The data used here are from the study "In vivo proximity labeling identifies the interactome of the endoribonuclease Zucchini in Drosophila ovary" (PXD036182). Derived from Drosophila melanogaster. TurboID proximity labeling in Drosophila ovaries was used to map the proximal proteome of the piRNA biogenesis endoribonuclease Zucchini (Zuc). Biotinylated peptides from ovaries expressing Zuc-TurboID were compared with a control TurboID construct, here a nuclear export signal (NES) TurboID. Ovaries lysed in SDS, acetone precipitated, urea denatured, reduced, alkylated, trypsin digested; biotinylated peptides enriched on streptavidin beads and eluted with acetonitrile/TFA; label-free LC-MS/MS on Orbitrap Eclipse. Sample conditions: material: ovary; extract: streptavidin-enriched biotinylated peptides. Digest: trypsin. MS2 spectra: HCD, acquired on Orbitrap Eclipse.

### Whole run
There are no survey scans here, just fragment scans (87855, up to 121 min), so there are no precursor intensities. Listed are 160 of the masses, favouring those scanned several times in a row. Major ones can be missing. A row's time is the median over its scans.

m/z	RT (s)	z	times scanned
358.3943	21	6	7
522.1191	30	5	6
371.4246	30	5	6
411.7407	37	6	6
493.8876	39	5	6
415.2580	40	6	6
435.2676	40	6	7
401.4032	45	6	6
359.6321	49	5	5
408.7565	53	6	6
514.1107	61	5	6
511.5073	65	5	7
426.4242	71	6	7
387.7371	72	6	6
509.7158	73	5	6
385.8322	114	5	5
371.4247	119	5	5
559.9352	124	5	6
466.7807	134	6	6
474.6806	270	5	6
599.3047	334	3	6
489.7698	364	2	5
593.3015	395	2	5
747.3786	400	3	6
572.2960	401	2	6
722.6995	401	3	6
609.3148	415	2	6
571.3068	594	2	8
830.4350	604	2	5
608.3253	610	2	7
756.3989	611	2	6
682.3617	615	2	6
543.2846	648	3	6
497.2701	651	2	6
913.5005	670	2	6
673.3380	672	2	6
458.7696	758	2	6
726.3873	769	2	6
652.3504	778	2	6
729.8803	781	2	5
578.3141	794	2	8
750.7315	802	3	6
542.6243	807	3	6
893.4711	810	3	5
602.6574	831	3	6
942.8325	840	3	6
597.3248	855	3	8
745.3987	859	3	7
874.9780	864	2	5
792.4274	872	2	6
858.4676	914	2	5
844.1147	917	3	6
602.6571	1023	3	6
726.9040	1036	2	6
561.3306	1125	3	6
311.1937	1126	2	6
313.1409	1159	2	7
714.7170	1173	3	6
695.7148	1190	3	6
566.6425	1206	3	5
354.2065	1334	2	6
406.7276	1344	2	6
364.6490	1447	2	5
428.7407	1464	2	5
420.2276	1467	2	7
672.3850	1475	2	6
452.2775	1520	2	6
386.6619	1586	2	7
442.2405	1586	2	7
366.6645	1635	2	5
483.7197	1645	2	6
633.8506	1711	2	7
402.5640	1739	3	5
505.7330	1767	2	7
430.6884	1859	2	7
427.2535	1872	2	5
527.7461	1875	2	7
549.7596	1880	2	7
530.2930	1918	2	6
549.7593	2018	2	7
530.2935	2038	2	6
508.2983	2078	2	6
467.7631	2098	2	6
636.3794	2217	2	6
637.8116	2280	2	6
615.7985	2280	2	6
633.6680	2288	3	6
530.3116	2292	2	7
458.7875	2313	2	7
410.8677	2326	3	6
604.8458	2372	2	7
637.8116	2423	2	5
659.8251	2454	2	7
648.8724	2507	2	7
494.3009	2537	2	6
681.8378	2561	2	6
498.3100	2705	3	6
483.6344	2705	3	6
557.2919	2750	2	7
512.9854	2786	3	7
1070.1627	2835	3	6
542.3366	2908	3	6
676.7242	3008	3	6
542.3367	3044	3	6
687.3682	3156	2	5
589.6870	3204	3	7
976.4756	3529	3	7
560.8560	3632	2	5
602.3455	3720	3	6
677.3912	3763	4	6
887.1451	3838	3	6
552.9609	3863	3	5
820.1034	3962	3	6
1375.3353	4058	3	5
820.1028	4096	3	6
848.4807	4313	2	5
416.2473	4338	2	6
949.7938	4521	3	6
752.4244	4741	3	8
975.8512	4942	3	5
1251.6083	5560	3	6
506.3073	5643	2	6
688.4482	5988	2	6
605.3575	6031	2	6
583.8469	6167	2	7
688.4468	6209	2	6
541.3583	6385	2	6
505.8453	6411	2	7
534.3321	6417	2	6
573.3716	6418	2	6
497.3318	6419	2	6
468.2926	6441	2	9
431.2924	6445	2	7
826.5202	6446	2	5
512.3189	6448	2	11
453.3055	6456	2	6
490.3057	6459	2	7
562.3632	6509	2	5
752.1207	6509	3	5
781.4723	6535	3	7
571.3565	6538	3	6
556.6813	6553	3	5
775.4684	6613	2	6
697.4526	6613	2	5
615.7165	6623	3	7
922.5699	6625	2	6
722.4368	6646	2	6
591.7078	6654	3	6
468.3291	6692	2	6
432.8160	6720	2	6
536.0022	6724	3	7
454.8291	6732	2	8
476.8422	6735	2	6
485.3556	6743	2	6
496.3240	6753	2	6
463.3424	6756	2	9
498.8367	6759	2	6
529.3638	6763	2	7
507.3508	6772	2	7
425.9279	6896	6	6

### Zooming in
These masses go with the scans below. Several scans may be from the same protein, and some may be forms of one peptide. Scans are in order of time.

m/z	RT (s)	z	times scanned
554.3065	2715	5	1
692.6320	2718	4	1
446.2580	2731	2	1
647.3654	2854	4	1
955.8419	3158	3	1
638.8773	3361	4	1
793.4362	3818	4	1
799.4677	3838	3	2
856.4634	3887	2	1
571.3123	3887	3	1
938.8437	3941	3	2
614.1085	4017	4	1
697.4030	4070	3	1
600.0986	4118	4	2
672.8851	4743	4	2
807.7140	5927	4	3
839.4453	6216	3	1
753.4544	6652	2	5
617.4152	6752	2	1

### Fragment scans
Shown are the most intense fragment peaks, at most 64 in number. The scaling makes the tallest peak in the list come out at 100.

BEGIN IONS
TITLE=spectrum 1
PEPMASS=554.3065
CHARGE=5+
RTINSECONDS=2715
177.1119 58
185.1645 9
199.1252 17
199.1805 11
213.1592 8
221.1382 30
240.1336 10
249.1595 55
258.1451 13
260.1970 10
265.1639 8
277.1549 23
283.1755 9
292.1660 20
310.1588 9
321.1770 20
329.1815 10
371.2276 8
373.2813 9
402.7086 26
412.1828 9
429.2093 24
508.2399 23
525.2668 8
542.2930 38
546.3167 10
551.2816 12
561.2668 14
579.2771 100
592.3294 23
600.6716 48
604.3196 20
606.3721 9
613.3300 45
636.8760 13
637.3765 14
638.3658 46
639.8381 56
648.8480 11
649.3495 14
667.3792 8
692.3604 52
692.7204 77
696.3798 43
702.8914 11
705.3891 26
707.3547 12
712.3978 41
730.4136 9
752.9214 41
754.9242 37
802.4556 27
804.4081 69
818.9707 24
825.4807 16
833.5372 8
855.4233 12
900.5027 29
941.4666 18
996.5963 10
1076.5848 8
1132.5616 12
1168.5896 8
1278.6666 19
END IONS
Identified fragments:
y3+	321.1770
y6+	592.3294
y7+	707.3547
y8+	804.4081
y8++	402.7086
y9+	941.4666
y11+	1168.5896
y12++	648.8480
y13++	705.3891
y14++	754.9242
y15++	818.9707
y15+++	546.3167
y16++	900.5027
y16+++	600.6716
y17+++	638.3658
y18+++	692.7204
y19+++	730.4136
b2+	258.1451
b4+	508.2399
b5+	579.2771
b6+	692.3604
b7+	855.4233
y12-H2O+	1278.6666
y12-H2O++	639.8381
y13-H2O++	696.3798
b2-H2O+	240.1336
b5-H2O+	561.2668
a5+	551.2816
VL-CO internal	185.1645
VL internal	213.1592
IY-CO internal	249.1595
IY internal	277.1549
YK internal	292.1660
y12++ isotope	649.3495
Putative peptide: KESYAIYIYKVLKQVHPDTGISSK
Assignment confidence: confident
Could also be: none in contention

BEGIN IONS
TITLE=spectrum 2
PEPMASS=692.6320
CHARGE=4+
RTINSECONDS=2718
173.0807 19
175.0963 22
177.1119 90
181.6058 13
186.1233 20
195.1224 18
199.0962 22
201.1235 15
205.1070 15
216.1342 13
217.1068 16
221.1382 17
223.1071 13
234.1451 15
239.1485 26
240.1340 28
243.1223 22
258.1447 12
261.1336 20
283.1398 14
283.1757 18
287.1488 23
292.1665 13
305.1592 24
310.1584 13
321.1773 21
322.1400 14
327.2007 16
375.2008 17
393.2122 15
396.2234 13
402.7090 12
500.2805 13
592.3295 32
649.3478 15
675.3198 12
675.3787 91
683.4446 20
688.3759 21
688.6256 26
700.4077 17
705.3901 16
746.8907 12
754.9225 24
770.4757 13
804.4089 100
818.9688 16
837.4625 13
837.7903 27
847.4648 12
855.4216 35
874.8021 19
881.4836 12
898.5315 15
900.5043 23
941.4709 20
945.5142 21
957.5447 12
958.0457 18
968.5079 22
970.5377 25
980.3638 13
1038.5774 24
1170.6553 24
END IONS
The same neutral mass as scan 1, in a different charge state and at about the same time. Recurring here: that scan's y6+, y8+, y8++, y9+, y13++, y14++, y15++ and y16++.
Identified fragments:
y2+	234.1451
y3+	321.1773
y6+	592.3295
y8+	804.4089
y8++	402.7090
y9+	941.4709
y13++	705.3901
y14++	754.9225
y15++	818.9688
y16++	900.5043
y18++	1038.5774
y22+++	837.4625
b2+	258.1447
b7+	855.4216
b8+	968.5079
y2-H2O+	216.1342
b2-H2O+	240.1340
precursor-NH3++++	688.3759
SYA internal	322.1400
precursor-NH3++++ isotope	688.6256
y22+++ isotope	837.7903
Putative peptide: KESYAIYIYKVLKQVHPDTGISSK
Assignment confidence: confident
Could also be: none in contention

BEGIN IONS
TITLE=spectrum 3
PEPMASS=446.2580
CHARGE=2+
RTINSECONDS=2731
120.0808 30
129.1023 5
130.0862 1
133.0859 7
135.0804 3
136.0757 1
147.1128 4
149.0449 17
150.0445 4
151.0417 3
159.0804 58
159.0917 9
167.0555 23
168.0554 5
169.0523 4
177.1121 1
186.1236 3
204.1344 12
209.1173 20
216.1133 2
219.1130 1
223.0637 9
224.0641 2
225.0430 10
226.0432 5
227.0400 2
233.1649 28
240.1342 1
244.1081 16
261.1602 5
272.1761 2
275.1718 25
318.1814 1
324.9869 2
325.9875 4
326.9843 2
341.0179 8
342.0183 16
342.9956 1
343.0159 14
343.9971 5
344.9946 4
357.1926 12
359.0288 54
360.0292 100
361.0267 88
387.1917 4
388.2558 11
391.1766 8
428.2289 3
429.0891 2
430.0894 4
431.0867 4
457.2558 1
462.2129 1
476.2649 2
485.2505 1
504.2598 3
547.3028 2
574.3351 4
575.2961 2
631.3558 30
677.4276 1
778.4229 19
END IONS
Identified fragments:
y1+	147.1128
y2+	204.1344
y3+	275.1718
y4+	388.2558
y5+	574.3351
y6+	631.3558
y7+	778.4229
b2+	261.1602
b3+	318.1814
b4+	504.2598
y1-H2O+	129.1023
y1-NH3+	130.0862
y2-H2O+	186.1236
a2+	233.1649
a4+	476.2649
GWL internal	357.1926
FGW internal	391.1766
GWLA internal	428.2289
Imm-F	120.0808
Imm-W	159.0917
Putative peptide: IFGWLAGK
Assignment confidence: confident
Could also be: none in contention

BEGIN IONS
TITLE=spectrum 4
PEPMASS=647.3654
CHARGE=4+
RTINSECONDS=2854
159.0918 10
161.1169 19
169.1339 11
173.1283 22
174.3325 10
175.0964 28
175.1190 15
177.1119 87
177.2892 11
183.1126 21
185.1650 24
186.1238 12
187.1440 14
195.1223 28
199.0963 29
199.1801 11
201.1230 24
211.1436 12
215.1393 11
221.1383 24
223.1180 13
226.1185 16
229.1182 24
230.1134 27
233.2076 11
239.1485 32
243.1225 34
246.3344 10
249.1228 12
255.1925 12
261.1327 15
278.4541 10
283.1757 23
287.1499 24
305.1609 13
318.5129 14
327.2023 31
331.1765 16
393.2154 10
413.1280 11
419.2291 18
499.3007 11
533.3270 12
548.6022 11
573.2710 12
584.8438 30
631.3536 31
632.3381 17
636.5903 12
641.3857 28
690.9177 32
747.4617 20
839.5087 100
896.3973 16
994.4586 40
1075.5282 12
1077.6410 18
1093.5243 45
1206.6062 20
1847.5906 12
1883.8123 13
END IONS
Identified fragments:
y1+	175.1190
y8+	839.5087
y11++	584.8438
y12++	641.3857
y13++	690.9177
y14++	747.4617
b10+	994.4586
b11+	1093.5243
b12+	1206.6062
KPG internal	283.1757
GVLG internal	327.2023
Putative peptide: DSAQGIHADVVLVISNKPGVLGLQR
Assignment confidence: fairly confident
Could also be: none in contention

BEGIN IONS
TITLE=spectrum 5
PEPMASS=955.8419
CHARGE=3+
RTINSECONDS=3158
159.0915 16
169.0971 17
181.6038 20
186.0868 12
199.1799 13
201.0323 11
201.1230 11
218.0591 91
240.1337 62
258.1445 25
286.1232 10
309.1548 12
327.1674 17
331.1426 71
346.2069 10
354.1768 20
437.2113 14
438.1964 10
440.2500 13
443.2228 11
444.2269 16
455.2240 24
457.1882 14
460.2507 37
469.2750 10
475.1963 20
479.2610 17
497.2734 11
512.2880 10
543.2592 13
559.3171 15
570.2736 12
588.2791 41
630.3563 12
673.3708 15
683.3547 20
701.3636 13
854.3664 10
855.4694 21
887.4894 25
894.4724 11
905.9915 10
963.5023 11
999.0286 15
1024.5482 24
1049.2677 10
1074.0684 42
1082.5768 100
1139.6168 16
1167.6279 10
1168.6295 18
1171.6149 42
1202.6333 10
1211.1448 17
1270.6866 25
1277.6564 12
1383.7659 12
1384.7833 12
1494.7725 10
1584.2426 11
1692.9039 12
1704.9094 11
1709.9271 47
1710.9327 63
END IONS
Identified fragments:
y3+	346.2069
y4+	460.2507
y5+	559.3171
y6+	630.3563
y9+	887.4894
y10+	1024.5482
y11+	1171.6149
y12+	1270.6866
y13+	1383.7659
y16+	1709.9271
y16++	855.4694
y17++	905.9915
y21++	1082.5768
y23++	1167.6279
y24++	1211.1448
b2+	218.0591
b3+	331.1426
b4+	444.2269
b6+	588.2791
b7+	701.3636
y2-NH3+	258.1445
y4-NH3+	443.2228
y16-NH3+	1692.9039
y21-NH3++	1074.0684
y24-NH3++	1202.6333
b6-H2O+	570.2736
b7-H2O+	683.3547
a7+	673.3708
PA internal	169.0971
AN internal	186.0868
IS internal	201.1230
PAA internal	240.1337
PTQ-H2O internal	309.1548
PTQ internal	327.1674
PAAN internal	354.1768
PTQL internal	440.2500
PAANT internal	455.2240
y16+ isotope	1710.9327
Putative peptide: GC(cam)IISGLPAANTPTQLVFHSGLAVNAQK with an M+1 precursor
Assignment confidence: confident
Could also be: none in contention

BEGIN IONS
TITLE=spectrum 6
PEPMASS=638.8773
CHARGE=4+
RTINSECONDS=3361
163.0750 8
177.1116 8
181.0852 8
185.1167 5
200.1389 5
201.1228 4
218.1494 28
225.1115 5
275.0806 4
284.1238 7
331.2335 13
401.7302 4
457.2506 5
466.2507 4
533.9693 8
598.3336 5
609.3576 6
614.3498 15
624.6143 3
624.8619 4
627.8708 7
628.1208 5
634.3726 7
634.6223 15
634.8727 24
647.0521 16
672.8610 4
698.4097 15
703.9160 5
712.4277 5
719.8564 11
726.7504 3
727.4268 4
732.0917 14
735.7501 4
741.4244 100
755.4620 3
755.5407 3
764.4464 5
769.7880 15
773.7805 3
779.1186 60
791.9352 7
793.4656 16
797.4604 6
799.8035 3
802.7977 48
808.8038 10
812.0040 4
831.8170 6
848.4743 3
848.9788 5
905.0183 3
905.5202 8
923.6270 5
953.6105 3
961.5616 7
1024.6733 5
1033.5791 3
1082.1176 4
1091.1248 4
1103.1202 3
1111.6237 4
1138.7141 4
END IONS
Identified fragments:
y2+	218.1494
y3+	331.2335
y6+	614.3498
y7+	727.4268
y9+	953.6105
b7++	401.7302
b8++	466.2507
b12++	672.8610
b14+++	533.9693
b16+++	609.3576
b17+++	647.0521
b19+++	698.4097
b20++	1111.6237
b20+++	741.4244
b21+++	779.1186
b22+++	802.7977
y2-H2O+	200.1389
y2-NH3+	201.1228
b14-NH3++	791.9352
b15-NH3++	848.4743
b16-NH3++	905.0183
b17-NH3++	961.5616
b20-NH3++	1103.1202
precursor-H2O++++	634.3726
precursor-NH3++++	634.6223
PGE internal	284.1238
precursor-NH3++++ isotope	634.8727
b15-NH3++ isotope	848.9788
Putative peptide: RSTITSREIQTAVRLLLPGELAK
Assignment confidence: fairly confident
Could also be: none in contention

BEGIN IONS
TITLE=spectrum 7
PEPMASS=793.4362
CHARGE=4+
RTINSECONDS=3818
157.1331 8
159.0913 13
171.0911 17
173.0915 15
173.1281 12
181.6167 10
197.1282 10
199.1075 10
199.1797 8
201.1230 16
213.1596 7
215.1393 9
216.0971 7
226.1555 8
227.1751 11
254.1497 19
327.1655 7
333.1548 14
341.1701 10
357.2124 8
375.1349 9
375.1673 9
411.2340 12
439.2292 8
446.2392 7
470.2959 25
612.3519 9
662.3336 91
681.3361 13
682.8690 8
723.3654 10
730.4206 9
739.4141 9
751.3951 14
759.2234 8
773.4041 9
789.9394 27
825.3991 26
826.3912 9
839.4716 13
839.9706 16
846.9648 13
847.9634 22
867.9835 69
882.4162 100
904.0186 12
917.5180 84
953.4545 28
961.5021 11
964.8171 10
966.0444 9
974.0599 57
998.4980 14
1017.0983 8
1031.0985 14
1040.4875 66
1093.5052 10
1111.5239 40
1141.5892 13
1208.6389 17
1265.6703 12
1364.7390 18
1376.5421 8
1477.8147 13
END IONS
Identified fragments:
y6+	662.3336
y7+	825.3991
y8+	882.4162
y9+	953.4545
y10+	1040.4875
y11+	1111.5239
b3+	357.2124
b4+	470.2959
b14++	789.9394
b15++	839.4716
b16++	867.9835
b17++	917.5180
b18++	974.0599
y11-H2O+	1093.5052
a2+	201.1230
IL-CO internal	199.1797
VI internal	213.1596
SAG internal	216.0971
IL internal	227.1751
Imm-W	159.0913
b15++ isotope	839.9706
Putative peptide: LDKIPLQWRNGVSAVGVILASAGYPETSTK
Assignment confidence: fairly confident
Could also be: none in contention

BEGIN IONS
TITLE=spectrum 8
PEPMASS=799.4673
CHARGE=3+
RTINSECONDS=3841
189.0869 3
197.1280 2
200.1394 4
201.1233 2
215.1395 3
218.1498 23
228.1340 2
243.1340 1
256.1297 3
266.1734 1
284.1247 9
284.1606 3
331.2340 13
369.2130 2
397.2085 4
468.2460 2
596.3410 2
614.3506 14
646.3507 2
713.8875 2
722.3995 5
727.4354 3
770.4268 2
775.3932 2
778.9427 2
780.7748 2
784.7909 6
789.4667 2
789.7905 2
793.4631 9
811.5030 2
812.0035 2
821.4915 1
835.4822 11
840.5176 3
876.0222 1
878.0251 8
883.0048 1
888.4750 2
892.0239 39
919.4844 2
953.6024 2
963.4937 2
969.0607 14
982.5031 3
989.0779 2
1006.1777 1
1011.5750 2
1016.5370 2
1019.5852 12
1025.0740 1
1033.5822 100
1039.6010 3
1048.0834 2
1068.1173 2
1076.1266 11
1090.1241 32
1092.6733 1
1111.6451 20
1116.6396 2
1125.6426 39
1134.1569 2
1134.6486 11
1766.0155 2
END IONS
Compared with scan 6, the neutral mass is about 156.10 Da lighter. Shared peaks include that scan's y2+, y3+, y6+, y7+ and y9+. Moved by the same mass, divided by the ion's charge: scan 6's b20++ to 1033.5822 (b19++ here).
Identified fragments:
y2+	218.1498
y3+	331.2340
y6+	614.3506
y7+	727.4354
y8+	840.5176
y9+	953.6024
y15++	811.5030
y16++	876.0222
b2+	189.0869
b6+	646.3507
b7+	775.3932
b8+	888.4750
b9+	1016.5370
b13++	722.3995
b14++	778.9427
b15++	835.4822
b16++	892.0239
b18++	969.0607
b19++	1033.5822
b20++	1090.1241
b21++	1125.6426
y2-H2O+	200.1394
y2-NH3+	201.1233
y6-H2O+	596.3410
y10-NH3+	1092.6733
y18-NH3++	989.0779
y19-NH3++	1039.6010
b3-H2O+	284.1606
b13-NH3++	713.8875
b14-NH3++	770.4268
b16-NH3+	1766.0155
b19-NH3++	1025.0740
b21-H2O++	1116.6396
precursor-H2O+++	793.4631
TI-H2O internal	197.1280
TI internal	215.1395
EI internal	243.1340
PGE internal	284.1247
LPGE internal	397.2085
PGELA internal	468.2460
y15++ isotope	812.0035
Putative peptide: STITSREIQTAVRLLLPGELAK
Assignment confidence: confident
Could also be: none in contention

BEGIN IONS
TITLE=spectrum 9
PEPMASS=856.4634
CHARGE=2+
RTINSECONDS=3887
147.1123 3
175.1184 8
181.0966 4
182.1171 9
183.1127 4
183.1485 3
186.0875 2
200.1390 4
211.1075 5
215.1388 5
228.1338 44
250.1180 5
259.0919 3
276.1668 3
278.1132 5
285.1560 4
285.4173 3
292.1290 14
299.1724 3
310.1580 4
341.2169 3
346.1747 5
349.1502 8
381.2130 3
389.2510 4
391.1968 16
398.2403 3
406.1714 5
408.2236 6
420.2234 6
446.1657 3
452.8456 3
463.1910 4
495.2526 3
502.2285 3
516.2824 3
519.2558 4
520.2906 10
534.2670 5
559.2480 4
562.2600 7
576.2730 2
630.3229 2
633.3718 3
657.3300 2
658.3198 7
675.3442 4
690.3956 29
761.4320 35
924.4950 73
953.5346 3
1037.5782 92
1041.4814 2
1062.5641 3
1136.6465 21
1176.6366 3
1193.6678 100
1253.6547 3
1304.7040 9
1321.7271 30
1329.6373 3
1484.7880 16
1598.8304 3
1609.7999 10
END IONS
Identified fragments:
y1+	175.1184
y2+	276.1668
y3+	389.2510
y4+	520.2906
y5+	633.3718
y6+	690.3956
y7+	761.4320
y8+	924.4950
y9+	1037.5782
y10+	1136.6465
y11+	1193.6678
y12+	1321.7271
y13+	1484.7880
y14+	1598.8304
b2+	228.1338
b3+	391.1968
b4+	519.2558
b5+	576.2730
b6+	675.3442
y11-NH3+	1176.6366
y12-NH3+	1304.7040
b2-NH3+	211.1075
b4-NH3+	502.2285
b5-NH3+	559.2480
b6-H2O+	657.3300
b6-NH3+	658.3198
a2+	200.1390
QG internal	186.0875
LT internal	215.1388
NY-CO internal	250.1180
NY internal	278.1132
QGV internal	285.1560
YQ internal	292.1290
YQG internal	349.1502
QGVL internal	398.2403
NYQ internal	406.1714
NYQG internal	463.1910
Putative peptide: INYQGVLYAGLMLTR
Assignment confidence: confident
Could also be: none in contention

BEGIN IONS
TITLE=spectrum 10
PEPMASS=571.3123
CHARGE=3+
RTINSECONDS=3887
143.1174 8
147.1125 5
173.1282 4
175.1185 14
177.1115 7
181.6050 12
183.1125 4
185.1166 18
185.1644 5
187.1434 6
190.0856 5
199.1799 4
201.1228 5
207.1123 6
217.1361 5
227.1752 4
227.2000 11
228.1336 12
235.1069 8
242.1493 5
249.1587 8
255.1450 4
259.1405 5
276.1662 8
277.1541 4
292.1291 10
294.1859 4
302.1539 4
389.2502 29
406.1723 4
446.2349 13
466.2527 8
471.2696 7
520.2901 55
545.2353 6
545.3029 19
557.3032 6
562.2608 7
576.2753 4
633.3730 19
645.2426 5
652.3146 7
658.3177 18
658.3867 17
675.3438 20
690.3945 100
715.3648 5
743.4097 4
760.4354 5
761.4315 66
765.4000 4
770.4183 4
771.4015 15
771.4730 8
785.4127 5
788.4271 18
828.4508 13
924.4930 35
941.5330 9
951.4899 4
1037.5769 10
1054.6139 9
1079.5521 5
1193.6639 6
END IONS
Same neutral mass as scan 9, at another charge and at about the same time. The peaks in common include scan 9's y3+, y4+, y5+, y6+, y7+, y8+, y9+ and y11+.
Identified fragments:
y1+	175.1185
y2+	276.1662
y3+	389.2502
y4+	520.2901
y5+	633.3730
y6+	690.3945
y7+	761.4315
y8+	924.4930
y9+	1037.5769
y11+	1193.6639
b2+	228.1336
b5+	576.2753
b6+	675.3438
b7+	788.4271
b8+	951.4899
b10+	1079.5521
y2-NH3+	259.1405
b6-NH3+	658.3177
b7-H2O+	770.4183
b7-NH3+	771.4015
a7+	760.4354
YA-CO internal	207.1123
YA internal	235.1069
AGL internal	242.1493
LY-CO internal	249.1587
LY internal	277.1541
YQ internal	292.1291
GLM internal	302.1539
NYQ internal	406.1723
Putative peptide: INYQGVLYAGLMLTR
Assignment confidence: confident
Could also be: none in contention
Likely interfering peptide: FWRPQILLLVSSPR, charge 3, m/z 571.34; its peaks: y4+ 446.2349, y5+ 545.3029, y6+ 658.3867, b5+ 715.3648, y7+ 771.4730, b6+ 828.4508, b7+ 941.5330, b8+ 1054.6139

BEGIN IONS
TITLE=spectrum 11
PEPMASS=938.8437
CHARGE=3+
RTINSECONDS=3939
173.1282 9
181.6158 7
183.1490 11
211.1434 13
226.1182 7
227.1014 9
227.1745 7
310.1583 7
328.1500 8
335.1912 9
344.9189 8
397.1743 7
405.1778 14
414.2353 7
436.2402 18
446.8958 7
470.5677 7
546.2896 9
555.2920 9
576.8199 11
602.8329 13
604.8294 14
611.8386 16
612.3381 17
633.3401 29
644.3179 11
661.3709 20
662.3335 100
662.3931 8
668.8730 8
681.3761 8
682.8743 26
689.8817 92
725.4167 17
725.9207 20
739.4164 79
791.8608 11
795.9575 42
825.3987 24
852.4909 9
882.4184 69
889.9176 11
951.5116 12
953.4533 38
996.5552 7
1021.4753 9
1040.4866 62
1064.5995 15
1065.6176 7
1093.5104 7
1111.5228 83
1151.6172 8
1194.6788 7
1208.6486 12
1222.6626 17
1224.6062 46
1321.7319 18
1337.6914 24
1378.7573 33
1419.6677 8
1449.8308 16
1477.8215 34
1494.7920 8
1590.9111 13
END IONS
Compared with scan 7, this peptide measures about 356.21 Da lighter. The peaks in common include that scan's y6+, y7+, y8+, y9+, y10+ and y11+. Moved by the same mass, divided by the ion's charge: scan 7's b14++ to 611.8386 (b11++ here), b15++ to 661.3709 (b12++ here), b16++ to 689.8817 (b13++ here), b17++ to 739.4164 (b14++ here), b18++ to 795.9575 (b15++ here).
Identified fragments:
y3+	335.1912
y4+	436.2402
y6+	662.3335
y7+	825.3987
y8+	882.4184
y9+	953.4533
y10+	1040.4866
y11+	1111.5228
y12+	1224.6062
y13+	1337.6914
b2+	211.1434
b9+	1064.5995
b11+	1222.6626
b11++	611.8386
b12+	1321.7319
b12++	661.3709
b13+	1378.7573
b13++	689.8817
b14+	1477.8215
b14++	739.4164
b15+	1590.9111
b15++	795.9575
b16++	852.4909
y6-H2O+	644.3179
y11-H2O+	1093.5104
b11-H2O++	602.8329
a2+	183.1490
a11+	1194.6788
a14+	1449.8308
PE internal	227.1014
IL internal	227.1745
PET internal	328.1500
b11++ isotope	612.3381
Putative peptide: IPLQWRNGVSAVGVILASAGYPETSTK
Assignment confidence: confident
Could also be: none in contention

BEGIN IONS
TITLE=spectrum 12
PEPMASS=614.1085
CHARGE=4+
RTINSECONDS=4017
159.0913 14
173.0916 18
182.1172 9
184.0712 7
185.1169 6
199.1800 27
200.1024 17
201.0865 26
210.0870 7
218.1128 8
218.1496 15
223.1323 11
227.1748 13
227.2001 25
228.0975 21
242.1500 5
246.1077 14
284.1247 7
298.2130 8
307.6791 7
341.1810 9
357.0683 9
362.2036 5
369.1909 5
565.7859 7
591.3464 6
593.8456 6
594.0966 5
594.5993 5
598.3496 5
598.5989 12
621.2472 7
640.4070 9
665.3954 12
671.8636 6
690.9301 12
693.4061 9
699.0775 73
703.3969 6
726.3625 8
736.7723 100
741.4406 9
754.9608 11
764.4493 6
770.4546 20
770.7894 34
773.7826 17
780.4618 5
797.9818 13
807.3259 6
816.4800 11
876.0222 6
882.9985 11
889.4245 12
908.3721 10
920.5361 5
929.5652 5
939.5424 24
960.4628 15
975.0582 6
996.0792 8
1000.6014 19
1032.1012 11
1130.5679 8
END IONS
Identified fragments:
y2+	218.1496
y6++	307.6791
y12++	640.4070
y13++	690.9301
y14++	754.9608
y16++	876.0222
y19+++	699.0775
y20+++	736.7723
y21+++	770.4546
b2+	246.1077
b16++	920.5361
b2-H2O+	228.0975
b3-H2O+	341.1810
a2+	218.1128
PGE internal	284.1247
y21+++ isotope	770.7894
Putative peptide: (cam)-STITSREIQTAVRLLLPGELAK
Assignment confidence: tentative
Could also be: none in contention

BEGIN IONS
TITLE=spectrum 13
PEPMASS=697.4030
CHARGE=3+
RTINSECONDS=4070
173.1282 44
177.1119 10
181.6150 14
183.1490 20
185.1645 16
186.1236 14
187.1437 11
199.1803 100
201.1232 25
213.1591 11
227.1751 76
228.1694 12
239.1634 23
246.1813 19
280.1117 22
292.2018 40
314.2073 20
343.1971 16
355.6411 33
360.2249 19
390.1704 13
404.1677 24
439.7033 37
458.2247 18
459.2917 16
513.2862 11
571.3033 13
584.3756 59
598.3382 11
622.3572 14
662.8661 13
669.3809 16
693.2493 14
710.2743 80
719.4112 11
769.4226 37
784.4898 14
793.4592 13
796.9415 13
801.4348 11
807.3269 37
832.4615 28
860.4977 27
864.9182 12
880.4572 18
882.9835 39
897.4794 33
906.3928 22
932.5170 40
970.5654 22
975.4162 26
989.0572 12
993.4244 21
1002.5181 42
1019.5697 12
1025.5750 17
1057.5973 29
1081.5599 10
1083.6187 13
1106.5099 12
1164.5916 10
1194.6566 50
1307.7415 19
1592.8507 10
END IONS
Identified fragments:
y2+	246.1813
y6+	584.3756
y8+	784.4898
y9+	970.5654
y10+	1057.5973
y11+	1194.6566
y12+	1307.7415
y15++	796.9415
y16++	832.4615
y17++	882.9835
y18++	932.5170
y19++	989.0572
b2+	227.1751
y2-H2O+	228.1694
a2+	199.1803
LVT internal	314.2073
VTAA internal	343.1971
Putative peptide: ILVTAADVIHSWTVPALGVK
Assignment confidence: confident
Could also be: none in contention

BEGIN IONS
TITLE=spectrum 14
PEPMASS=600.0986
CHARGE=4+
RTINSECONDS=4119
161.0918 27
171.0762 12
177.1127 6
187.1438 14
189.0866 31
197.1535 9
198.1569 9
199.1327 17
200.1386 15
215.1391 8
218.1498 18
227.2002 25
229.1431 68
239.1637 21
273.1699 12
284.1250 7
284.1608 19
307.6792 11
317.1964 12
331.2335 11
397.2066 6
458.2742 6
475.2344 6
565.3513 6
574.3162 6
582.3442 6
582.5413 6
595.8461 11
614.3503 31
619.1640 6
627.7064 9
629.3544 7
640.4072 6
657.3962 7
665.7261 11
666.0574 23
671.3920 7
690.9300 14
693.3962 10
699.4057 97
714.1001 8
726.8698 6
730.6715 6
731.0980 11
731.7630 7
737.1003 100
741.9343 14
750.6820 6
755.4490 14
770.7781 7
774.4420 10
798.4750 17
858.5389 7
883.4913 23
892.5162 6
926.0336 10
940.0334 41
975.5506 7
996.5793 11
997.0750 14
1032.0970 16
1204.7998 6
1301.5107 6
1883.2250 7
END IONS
Compared with scan 8, this peptide measures about 0.99 Da heavier. Shared peaks include that scan's b2+, y2+, y3+ and y6+. Shifted by that mass, divided by the ion's charge: scan 8's b16++ to 892.5162.
Identified fragments:
y2+	218.1498
y3+	331.2335
y6+	614.3503
y6++	307.6792
y12++	640.4072
y13++	690.9300
y14++	755.4490
y18+++	665.7261
y19+++	699.4057
y20+++	737.1003
y21+++	770.7781
b2+	189.0866
b16++	892.5162
y2-H2O+	200.1386
b2-H2O+	171.0762
b3-H2O+	284.1608
a2+	161.0918
precursor-NH3++++	595.8461
TI-CO internal	187.1438
TI internal	215.1391
PGE internal	284.1250
LPGE internal	397.2066
ITSR internal	458.2742
y18+++ isotope	666.0574
Putative peptide: STITSREIQ(deam)TAVRLLLPGELAK
Assignment confidence: confident
Could also be: none in contention

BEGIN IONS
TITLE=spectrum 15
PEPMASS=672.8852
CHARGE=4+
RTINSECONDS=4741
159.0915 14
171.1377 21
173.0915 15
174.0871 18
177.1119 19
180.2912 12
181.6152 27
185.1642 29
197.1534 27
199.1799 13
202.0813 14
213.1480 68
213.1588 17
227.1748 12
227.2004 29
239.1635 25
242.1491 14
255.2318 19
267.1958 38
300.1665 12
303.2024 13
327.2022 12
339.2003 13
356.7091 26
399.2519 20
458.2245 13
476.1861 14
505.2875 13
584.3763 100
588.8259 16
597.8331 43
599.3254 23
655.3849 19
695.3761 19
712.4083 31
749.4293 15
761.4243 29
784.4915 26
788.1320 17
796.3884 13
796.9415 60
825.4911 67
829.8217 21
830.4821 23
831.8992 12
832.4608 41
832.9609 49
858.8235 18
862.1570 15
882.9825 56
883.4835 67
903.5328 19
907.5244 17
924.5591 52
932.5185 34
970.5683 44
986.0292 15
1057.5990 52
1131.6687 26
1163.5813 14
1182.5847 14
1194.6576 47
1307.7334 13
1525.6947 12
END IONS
Relative to scan 13, this peptide measures about 598.32 Da heavier. Recurring here: that scan's y9+, y10+, y11+, y12+, y15++, y16++, y17++ and y18++. Shifted by that mass: scan 13's b2+ to 825.4911 (b7+ here).
Identified fragments:
y3+	303.2024
y6+	584.3763
y8+	784.4915
y9+	970.5683
y10+	1057.5990
y11+	1194.6576
y11++	597.8331
y12+	1307.7334
y14++	761.4243
y15++	796.9415
y16++	832.4608
y17++	882.9825
y18++	932.5185
y21+++	749.4293
y23+++	829.8217
y24+++	858.8235
b2+	202.0813
b5+	599.3254
b5++	300.1665
b6+	712.4083
b6++	356.7091
b7+	825.4911
b8+	924.5591
y11-H2O++	588.8259
b6-NH3+	695.3761
b8-NH3+	907.5244
a2+	174.0871
TA internal	173.0915
LV-CO internal	185.1642
IL-CO internal	199.1799
LV internal	213.1588
IL internal	227.1748
QI internal	242.1491
PALG internal	339.2003
Imm-W	159.0915
y16++ isotope	832.9609
y17++ isotope	883.4835
Putative peptide: NSQIRILVTAADVIHSWTVPALGVK
Assignment confidence: confident
Could also be: none in contention

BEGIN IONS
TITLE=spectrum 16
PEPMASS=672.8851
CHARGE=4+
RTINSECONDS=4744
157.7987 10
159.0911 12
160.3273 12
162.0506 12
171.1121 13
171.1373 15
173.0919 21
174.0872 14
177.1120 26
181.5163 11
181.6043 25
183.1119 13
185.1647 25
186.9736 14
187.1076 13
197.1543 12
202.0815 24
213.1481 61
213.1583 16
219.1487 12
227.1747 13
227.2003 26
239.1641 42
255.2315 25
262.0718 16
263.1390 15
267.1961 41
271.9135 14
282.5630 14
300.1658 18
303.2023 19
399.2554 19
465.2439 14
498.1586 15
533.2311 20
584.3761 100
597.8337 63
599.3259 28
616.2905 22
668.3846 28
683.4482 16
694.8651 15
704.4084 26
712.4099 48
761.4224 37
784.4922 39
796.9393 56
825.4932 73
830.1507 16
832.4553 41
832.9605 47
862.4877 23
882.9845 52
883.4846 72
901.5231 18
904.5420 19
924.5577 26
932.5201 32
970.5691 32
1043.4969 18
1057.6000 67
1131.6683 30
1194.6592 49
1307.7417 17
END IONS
Same precursor as scan 15 and at about the same time. Shared peaks include scan 15's y11+, y11++, y12+, y14++, y15++, y16++, y17++ and y18++.
Identified fragments:
y3+	303.2023
y6+	584.3761
y7+	683.4482
y8+	784.4922
y9+	970.5691
y10+	1057.6000
y11+	1194.6592
y11++	597.8337
y12+	1307.7417
y14++	761.4224
y15++	796.9393
y16++	832.4553
y17++	882.9845
y18++	932.5201
b2+	202.0815
b5+	599.3259
b5++	300.1658
b6+	712.4099
b7+	825.4932
b8+	924.5577
y4-NH3+	399.2554
a2+	174.0872
precursor-H2O++++	668.3846
LG internal	171.1121
TA internal	173.0919
LV-CO internal	185.1647
LV internal	213.1583
IL internal	227.1747
DVIH internal	465.2439
Imm-W	159.0911
y16++ isotope	832.9605
y17++ isotope	883.4846
Putative peptide: NSQIRILVTAADVIHSWTVPALGVK
Assignment confidence: confident
Could also be: none in contention

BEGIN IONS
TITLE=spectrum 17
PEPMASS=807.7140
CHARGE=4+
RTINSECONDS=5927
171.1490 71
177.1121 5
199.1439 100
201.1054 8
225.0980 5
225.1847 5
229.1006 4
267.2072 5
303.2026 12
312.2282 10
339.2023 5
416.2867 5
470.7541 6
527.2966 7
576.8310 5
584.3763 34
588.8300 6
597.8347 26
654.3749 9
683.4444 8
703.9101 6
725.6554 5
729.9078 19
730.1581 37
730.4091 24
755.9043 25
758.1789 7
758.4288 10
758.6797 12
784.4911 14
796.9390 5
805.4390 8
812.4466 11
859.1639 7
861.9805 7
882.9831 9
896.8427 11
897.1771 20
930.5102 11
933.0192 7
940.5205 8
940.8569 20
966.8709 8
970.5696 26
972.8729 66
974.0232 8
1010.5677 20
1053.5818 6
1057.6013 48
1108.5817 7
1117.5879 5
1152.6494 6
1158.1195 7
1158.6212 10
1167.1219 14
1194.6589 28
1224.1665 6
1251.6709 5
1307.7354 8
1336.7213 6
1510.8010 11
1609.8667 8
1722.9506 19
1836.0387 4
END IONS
Compared with scan 15, this peptide measures about 539.32 Da heavier. The peaks in common include scan 15's y8+, y9+, y10+, y11+, y11++, y12+, y15++ and y17++.
Identified fragments:
y3+	303.2026
y4+	416.2867
y6+	584.3763
y7+	683.4444
y8+	784.4911
y9+	970.5696
y10+	1057.6013
y11+	1194.6589
y11++	597.8347
y12+	1307.7354
y13++	703.9101
y15++	796.9390
y17++	882.9831
y25+++	896.8427
y26+++	940.5205
y27+++	972.8729
y27++++	729.9078
y28+++	1010.5677
y28++++	758.1789
b2+	199.1439
b3+	312.2282
y11-H2O++	588.8300
a2+	171.1490
PM-CO internal	201.1054
HS internal	225.0980
PM internal	229.1006
PALG internal	339.2023
y27++++ isotope	730.1581
y27++++ 2nd isotope	730.4091
y28++++ isotope	758.4288
y28++++ 2nd isotope	758.6797
y25+++ isotope	897.1771
y26+++ isotope	940.8569
Putative peptide: VVLPMNSQIRILVTAADVIHSWTVPALGVK
Assignment confidence: confident
Could also be: none in contention

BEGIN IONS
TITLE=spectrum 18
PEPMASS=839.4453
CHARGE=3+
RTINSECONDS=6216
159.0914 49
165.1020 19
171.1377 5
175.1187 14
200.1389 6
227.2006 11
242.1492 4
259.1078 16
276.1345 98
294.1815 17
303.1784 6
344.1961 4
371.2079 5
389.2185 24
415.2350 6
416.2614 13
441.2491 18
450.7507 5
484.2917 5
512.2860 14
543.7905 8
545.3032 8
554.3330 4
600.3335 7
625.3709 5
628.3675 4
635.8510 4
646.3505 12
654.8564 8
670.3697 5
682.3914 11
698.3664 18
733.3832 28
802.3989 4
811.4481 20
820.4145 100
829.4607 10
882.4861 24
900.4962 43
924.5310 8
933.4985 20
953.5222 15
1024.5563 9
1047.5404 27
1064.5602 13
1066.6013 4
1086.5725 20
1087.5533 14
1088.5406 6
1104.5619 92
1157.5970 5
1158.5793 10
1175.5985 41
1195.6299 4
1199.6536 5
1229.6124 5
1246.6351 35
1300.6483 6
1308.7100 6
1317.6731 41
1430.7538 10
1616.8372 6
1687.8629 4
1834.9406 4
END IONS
Identified fragments:
y1+	175.1187
y2+	303.1784
y3+	416.2614
y4+	545.3032
y5+	646.3505
y6+	733.3832
y7+	820.4145
y8+	933.4985
y9+	1047.5404
y10+	1104.5619
y11+	1175.5985
y12+	1246.6351
y13+	1317.6731
y14+	1430.7538
y15+	1616.8372
y16+	1687.8629
y17+	1834.9406
y20++	1064.5602
b2+	276.1345
b3+	389.2185
b6+	682.3914
b7+	829.4607
b8+	900.4962
b9+	1086.5725
b10+	1199.6536
y7-H2O+	802.3989
y11-H2O+	1157.5970
y11-NH3+	1158.5793
y12-NH3+	1229.6124
y13-NH3+	1300.6483
b2-NH3+	259.1078
b3-H2O+	371.2079
b7-H2O+	811.4481
b8-H2O+	882.4861
QL internal	242.1492
PPV internal	294.1815
PVF internal	344.1961
PVFA internal	415.2350
PPVF internal	441.2491
PPVFA internal	512.2860
PPVFAW internal	698.3664
Imm-W	159.0914
Putative peptide: FQLPPVFAWLAAAGNISSTELQR
Assignment confidence: confident
Could also be: none in contention

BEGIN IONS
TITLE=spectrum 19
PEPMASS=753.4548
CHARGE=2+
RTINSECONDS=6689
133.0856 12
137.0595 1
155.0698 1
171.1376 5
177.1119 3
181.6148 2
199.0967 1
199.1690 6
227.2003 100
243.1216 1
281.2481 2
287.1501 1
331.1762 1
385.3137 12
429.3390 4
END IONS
Identified fragments: nothing assigned
Putative peptide: unknown

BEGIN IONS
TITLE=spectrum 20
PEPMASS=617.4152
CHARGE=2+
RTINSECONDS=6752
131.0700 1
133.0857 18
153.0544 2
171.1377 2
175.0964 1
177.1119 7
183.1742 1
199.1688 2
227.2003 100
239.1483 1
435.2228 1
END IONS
Identified fragments: nothing assigned
Putative peptide: no confident match

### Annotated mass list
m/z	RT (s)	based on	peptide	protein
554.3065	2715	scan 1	KESYAIYIYKVLKQVHPDTGISSK	His2B
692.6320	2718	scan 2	KESYAIYIYKVLKQVHPDTGISSK	His2B
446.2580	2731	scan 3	IFGWLAGK	Gart
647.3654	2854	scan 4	DSAQGIHADVVLVISNKPGVLGLQR	Gart
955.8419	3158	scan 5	GC(cam)IISGLPAANTPTQLVFHSGLAVNAQK with an M+1 precursor	Gart
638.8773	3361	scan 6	RSTITSREIQTAVRLLLPGELAK	His2B
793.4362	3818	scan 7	LDKIPLQWRNGVSAVGVILASAGYPETSTK	Gart
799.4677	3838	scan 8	STITSREIQTAVRLLLPGELAK	His2B
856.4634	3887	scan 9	INYQGVLYAGLMLTR	Gart
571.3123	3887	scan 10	INYQGVLYAGLMLTR	Gart
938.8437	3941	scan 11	IPLQWRNGVSAVGVILASAGYPETSTK	Gart
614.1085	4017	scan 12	(cam)-STITSREIQTAVRLLLPGELAK (only a guess)	His2B, if the peptide is right
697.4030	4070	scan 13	ILVTAADVIHSWTVPALGVK	mt:CoII
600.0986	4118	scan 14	STITSREIQ(deam)TAVRLLLPGELAK	His2B
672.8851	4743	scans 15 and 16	NSQIRILVTAADVIHSWTVPALGVK	mt:CoII
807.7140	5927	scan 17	VVLPMNSQIRILVTAADVIHSWTVPALGVK	mt:CoII
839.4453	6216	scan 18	FQLPPVFAWLAAAGNISSTELQR	Gart
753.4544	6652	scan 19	likely an ethoxylated polymer, one of a series with steps of C2H4O	-
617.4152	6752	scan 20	unlabelled	-

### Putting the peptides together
- Scans 1, 2, 6, 8 and 14: 3 peptides of Histone H2B (His2B, P02283). These scans cover residues 32-55 and 84-106 of its 123 residues. Scan 12 may belong here too.
- Scans 3, 4, 5, 7, 9, 10, 11 and 18: 7 peptides of Trifunctional purine biosynthetic protein adenosine-3 (Gart, P00967). These scans cover residues 270-284, 324-381, 721-728, 1064-1086 and 1176-1200 of its 1353 residues.
- Scans 13, 15, 16 and 17: 3 peptides of Cytochrome c oxidase subunit 2 (mt:CoII, P00408). These scans cover residues 142-171 of its 228 residues.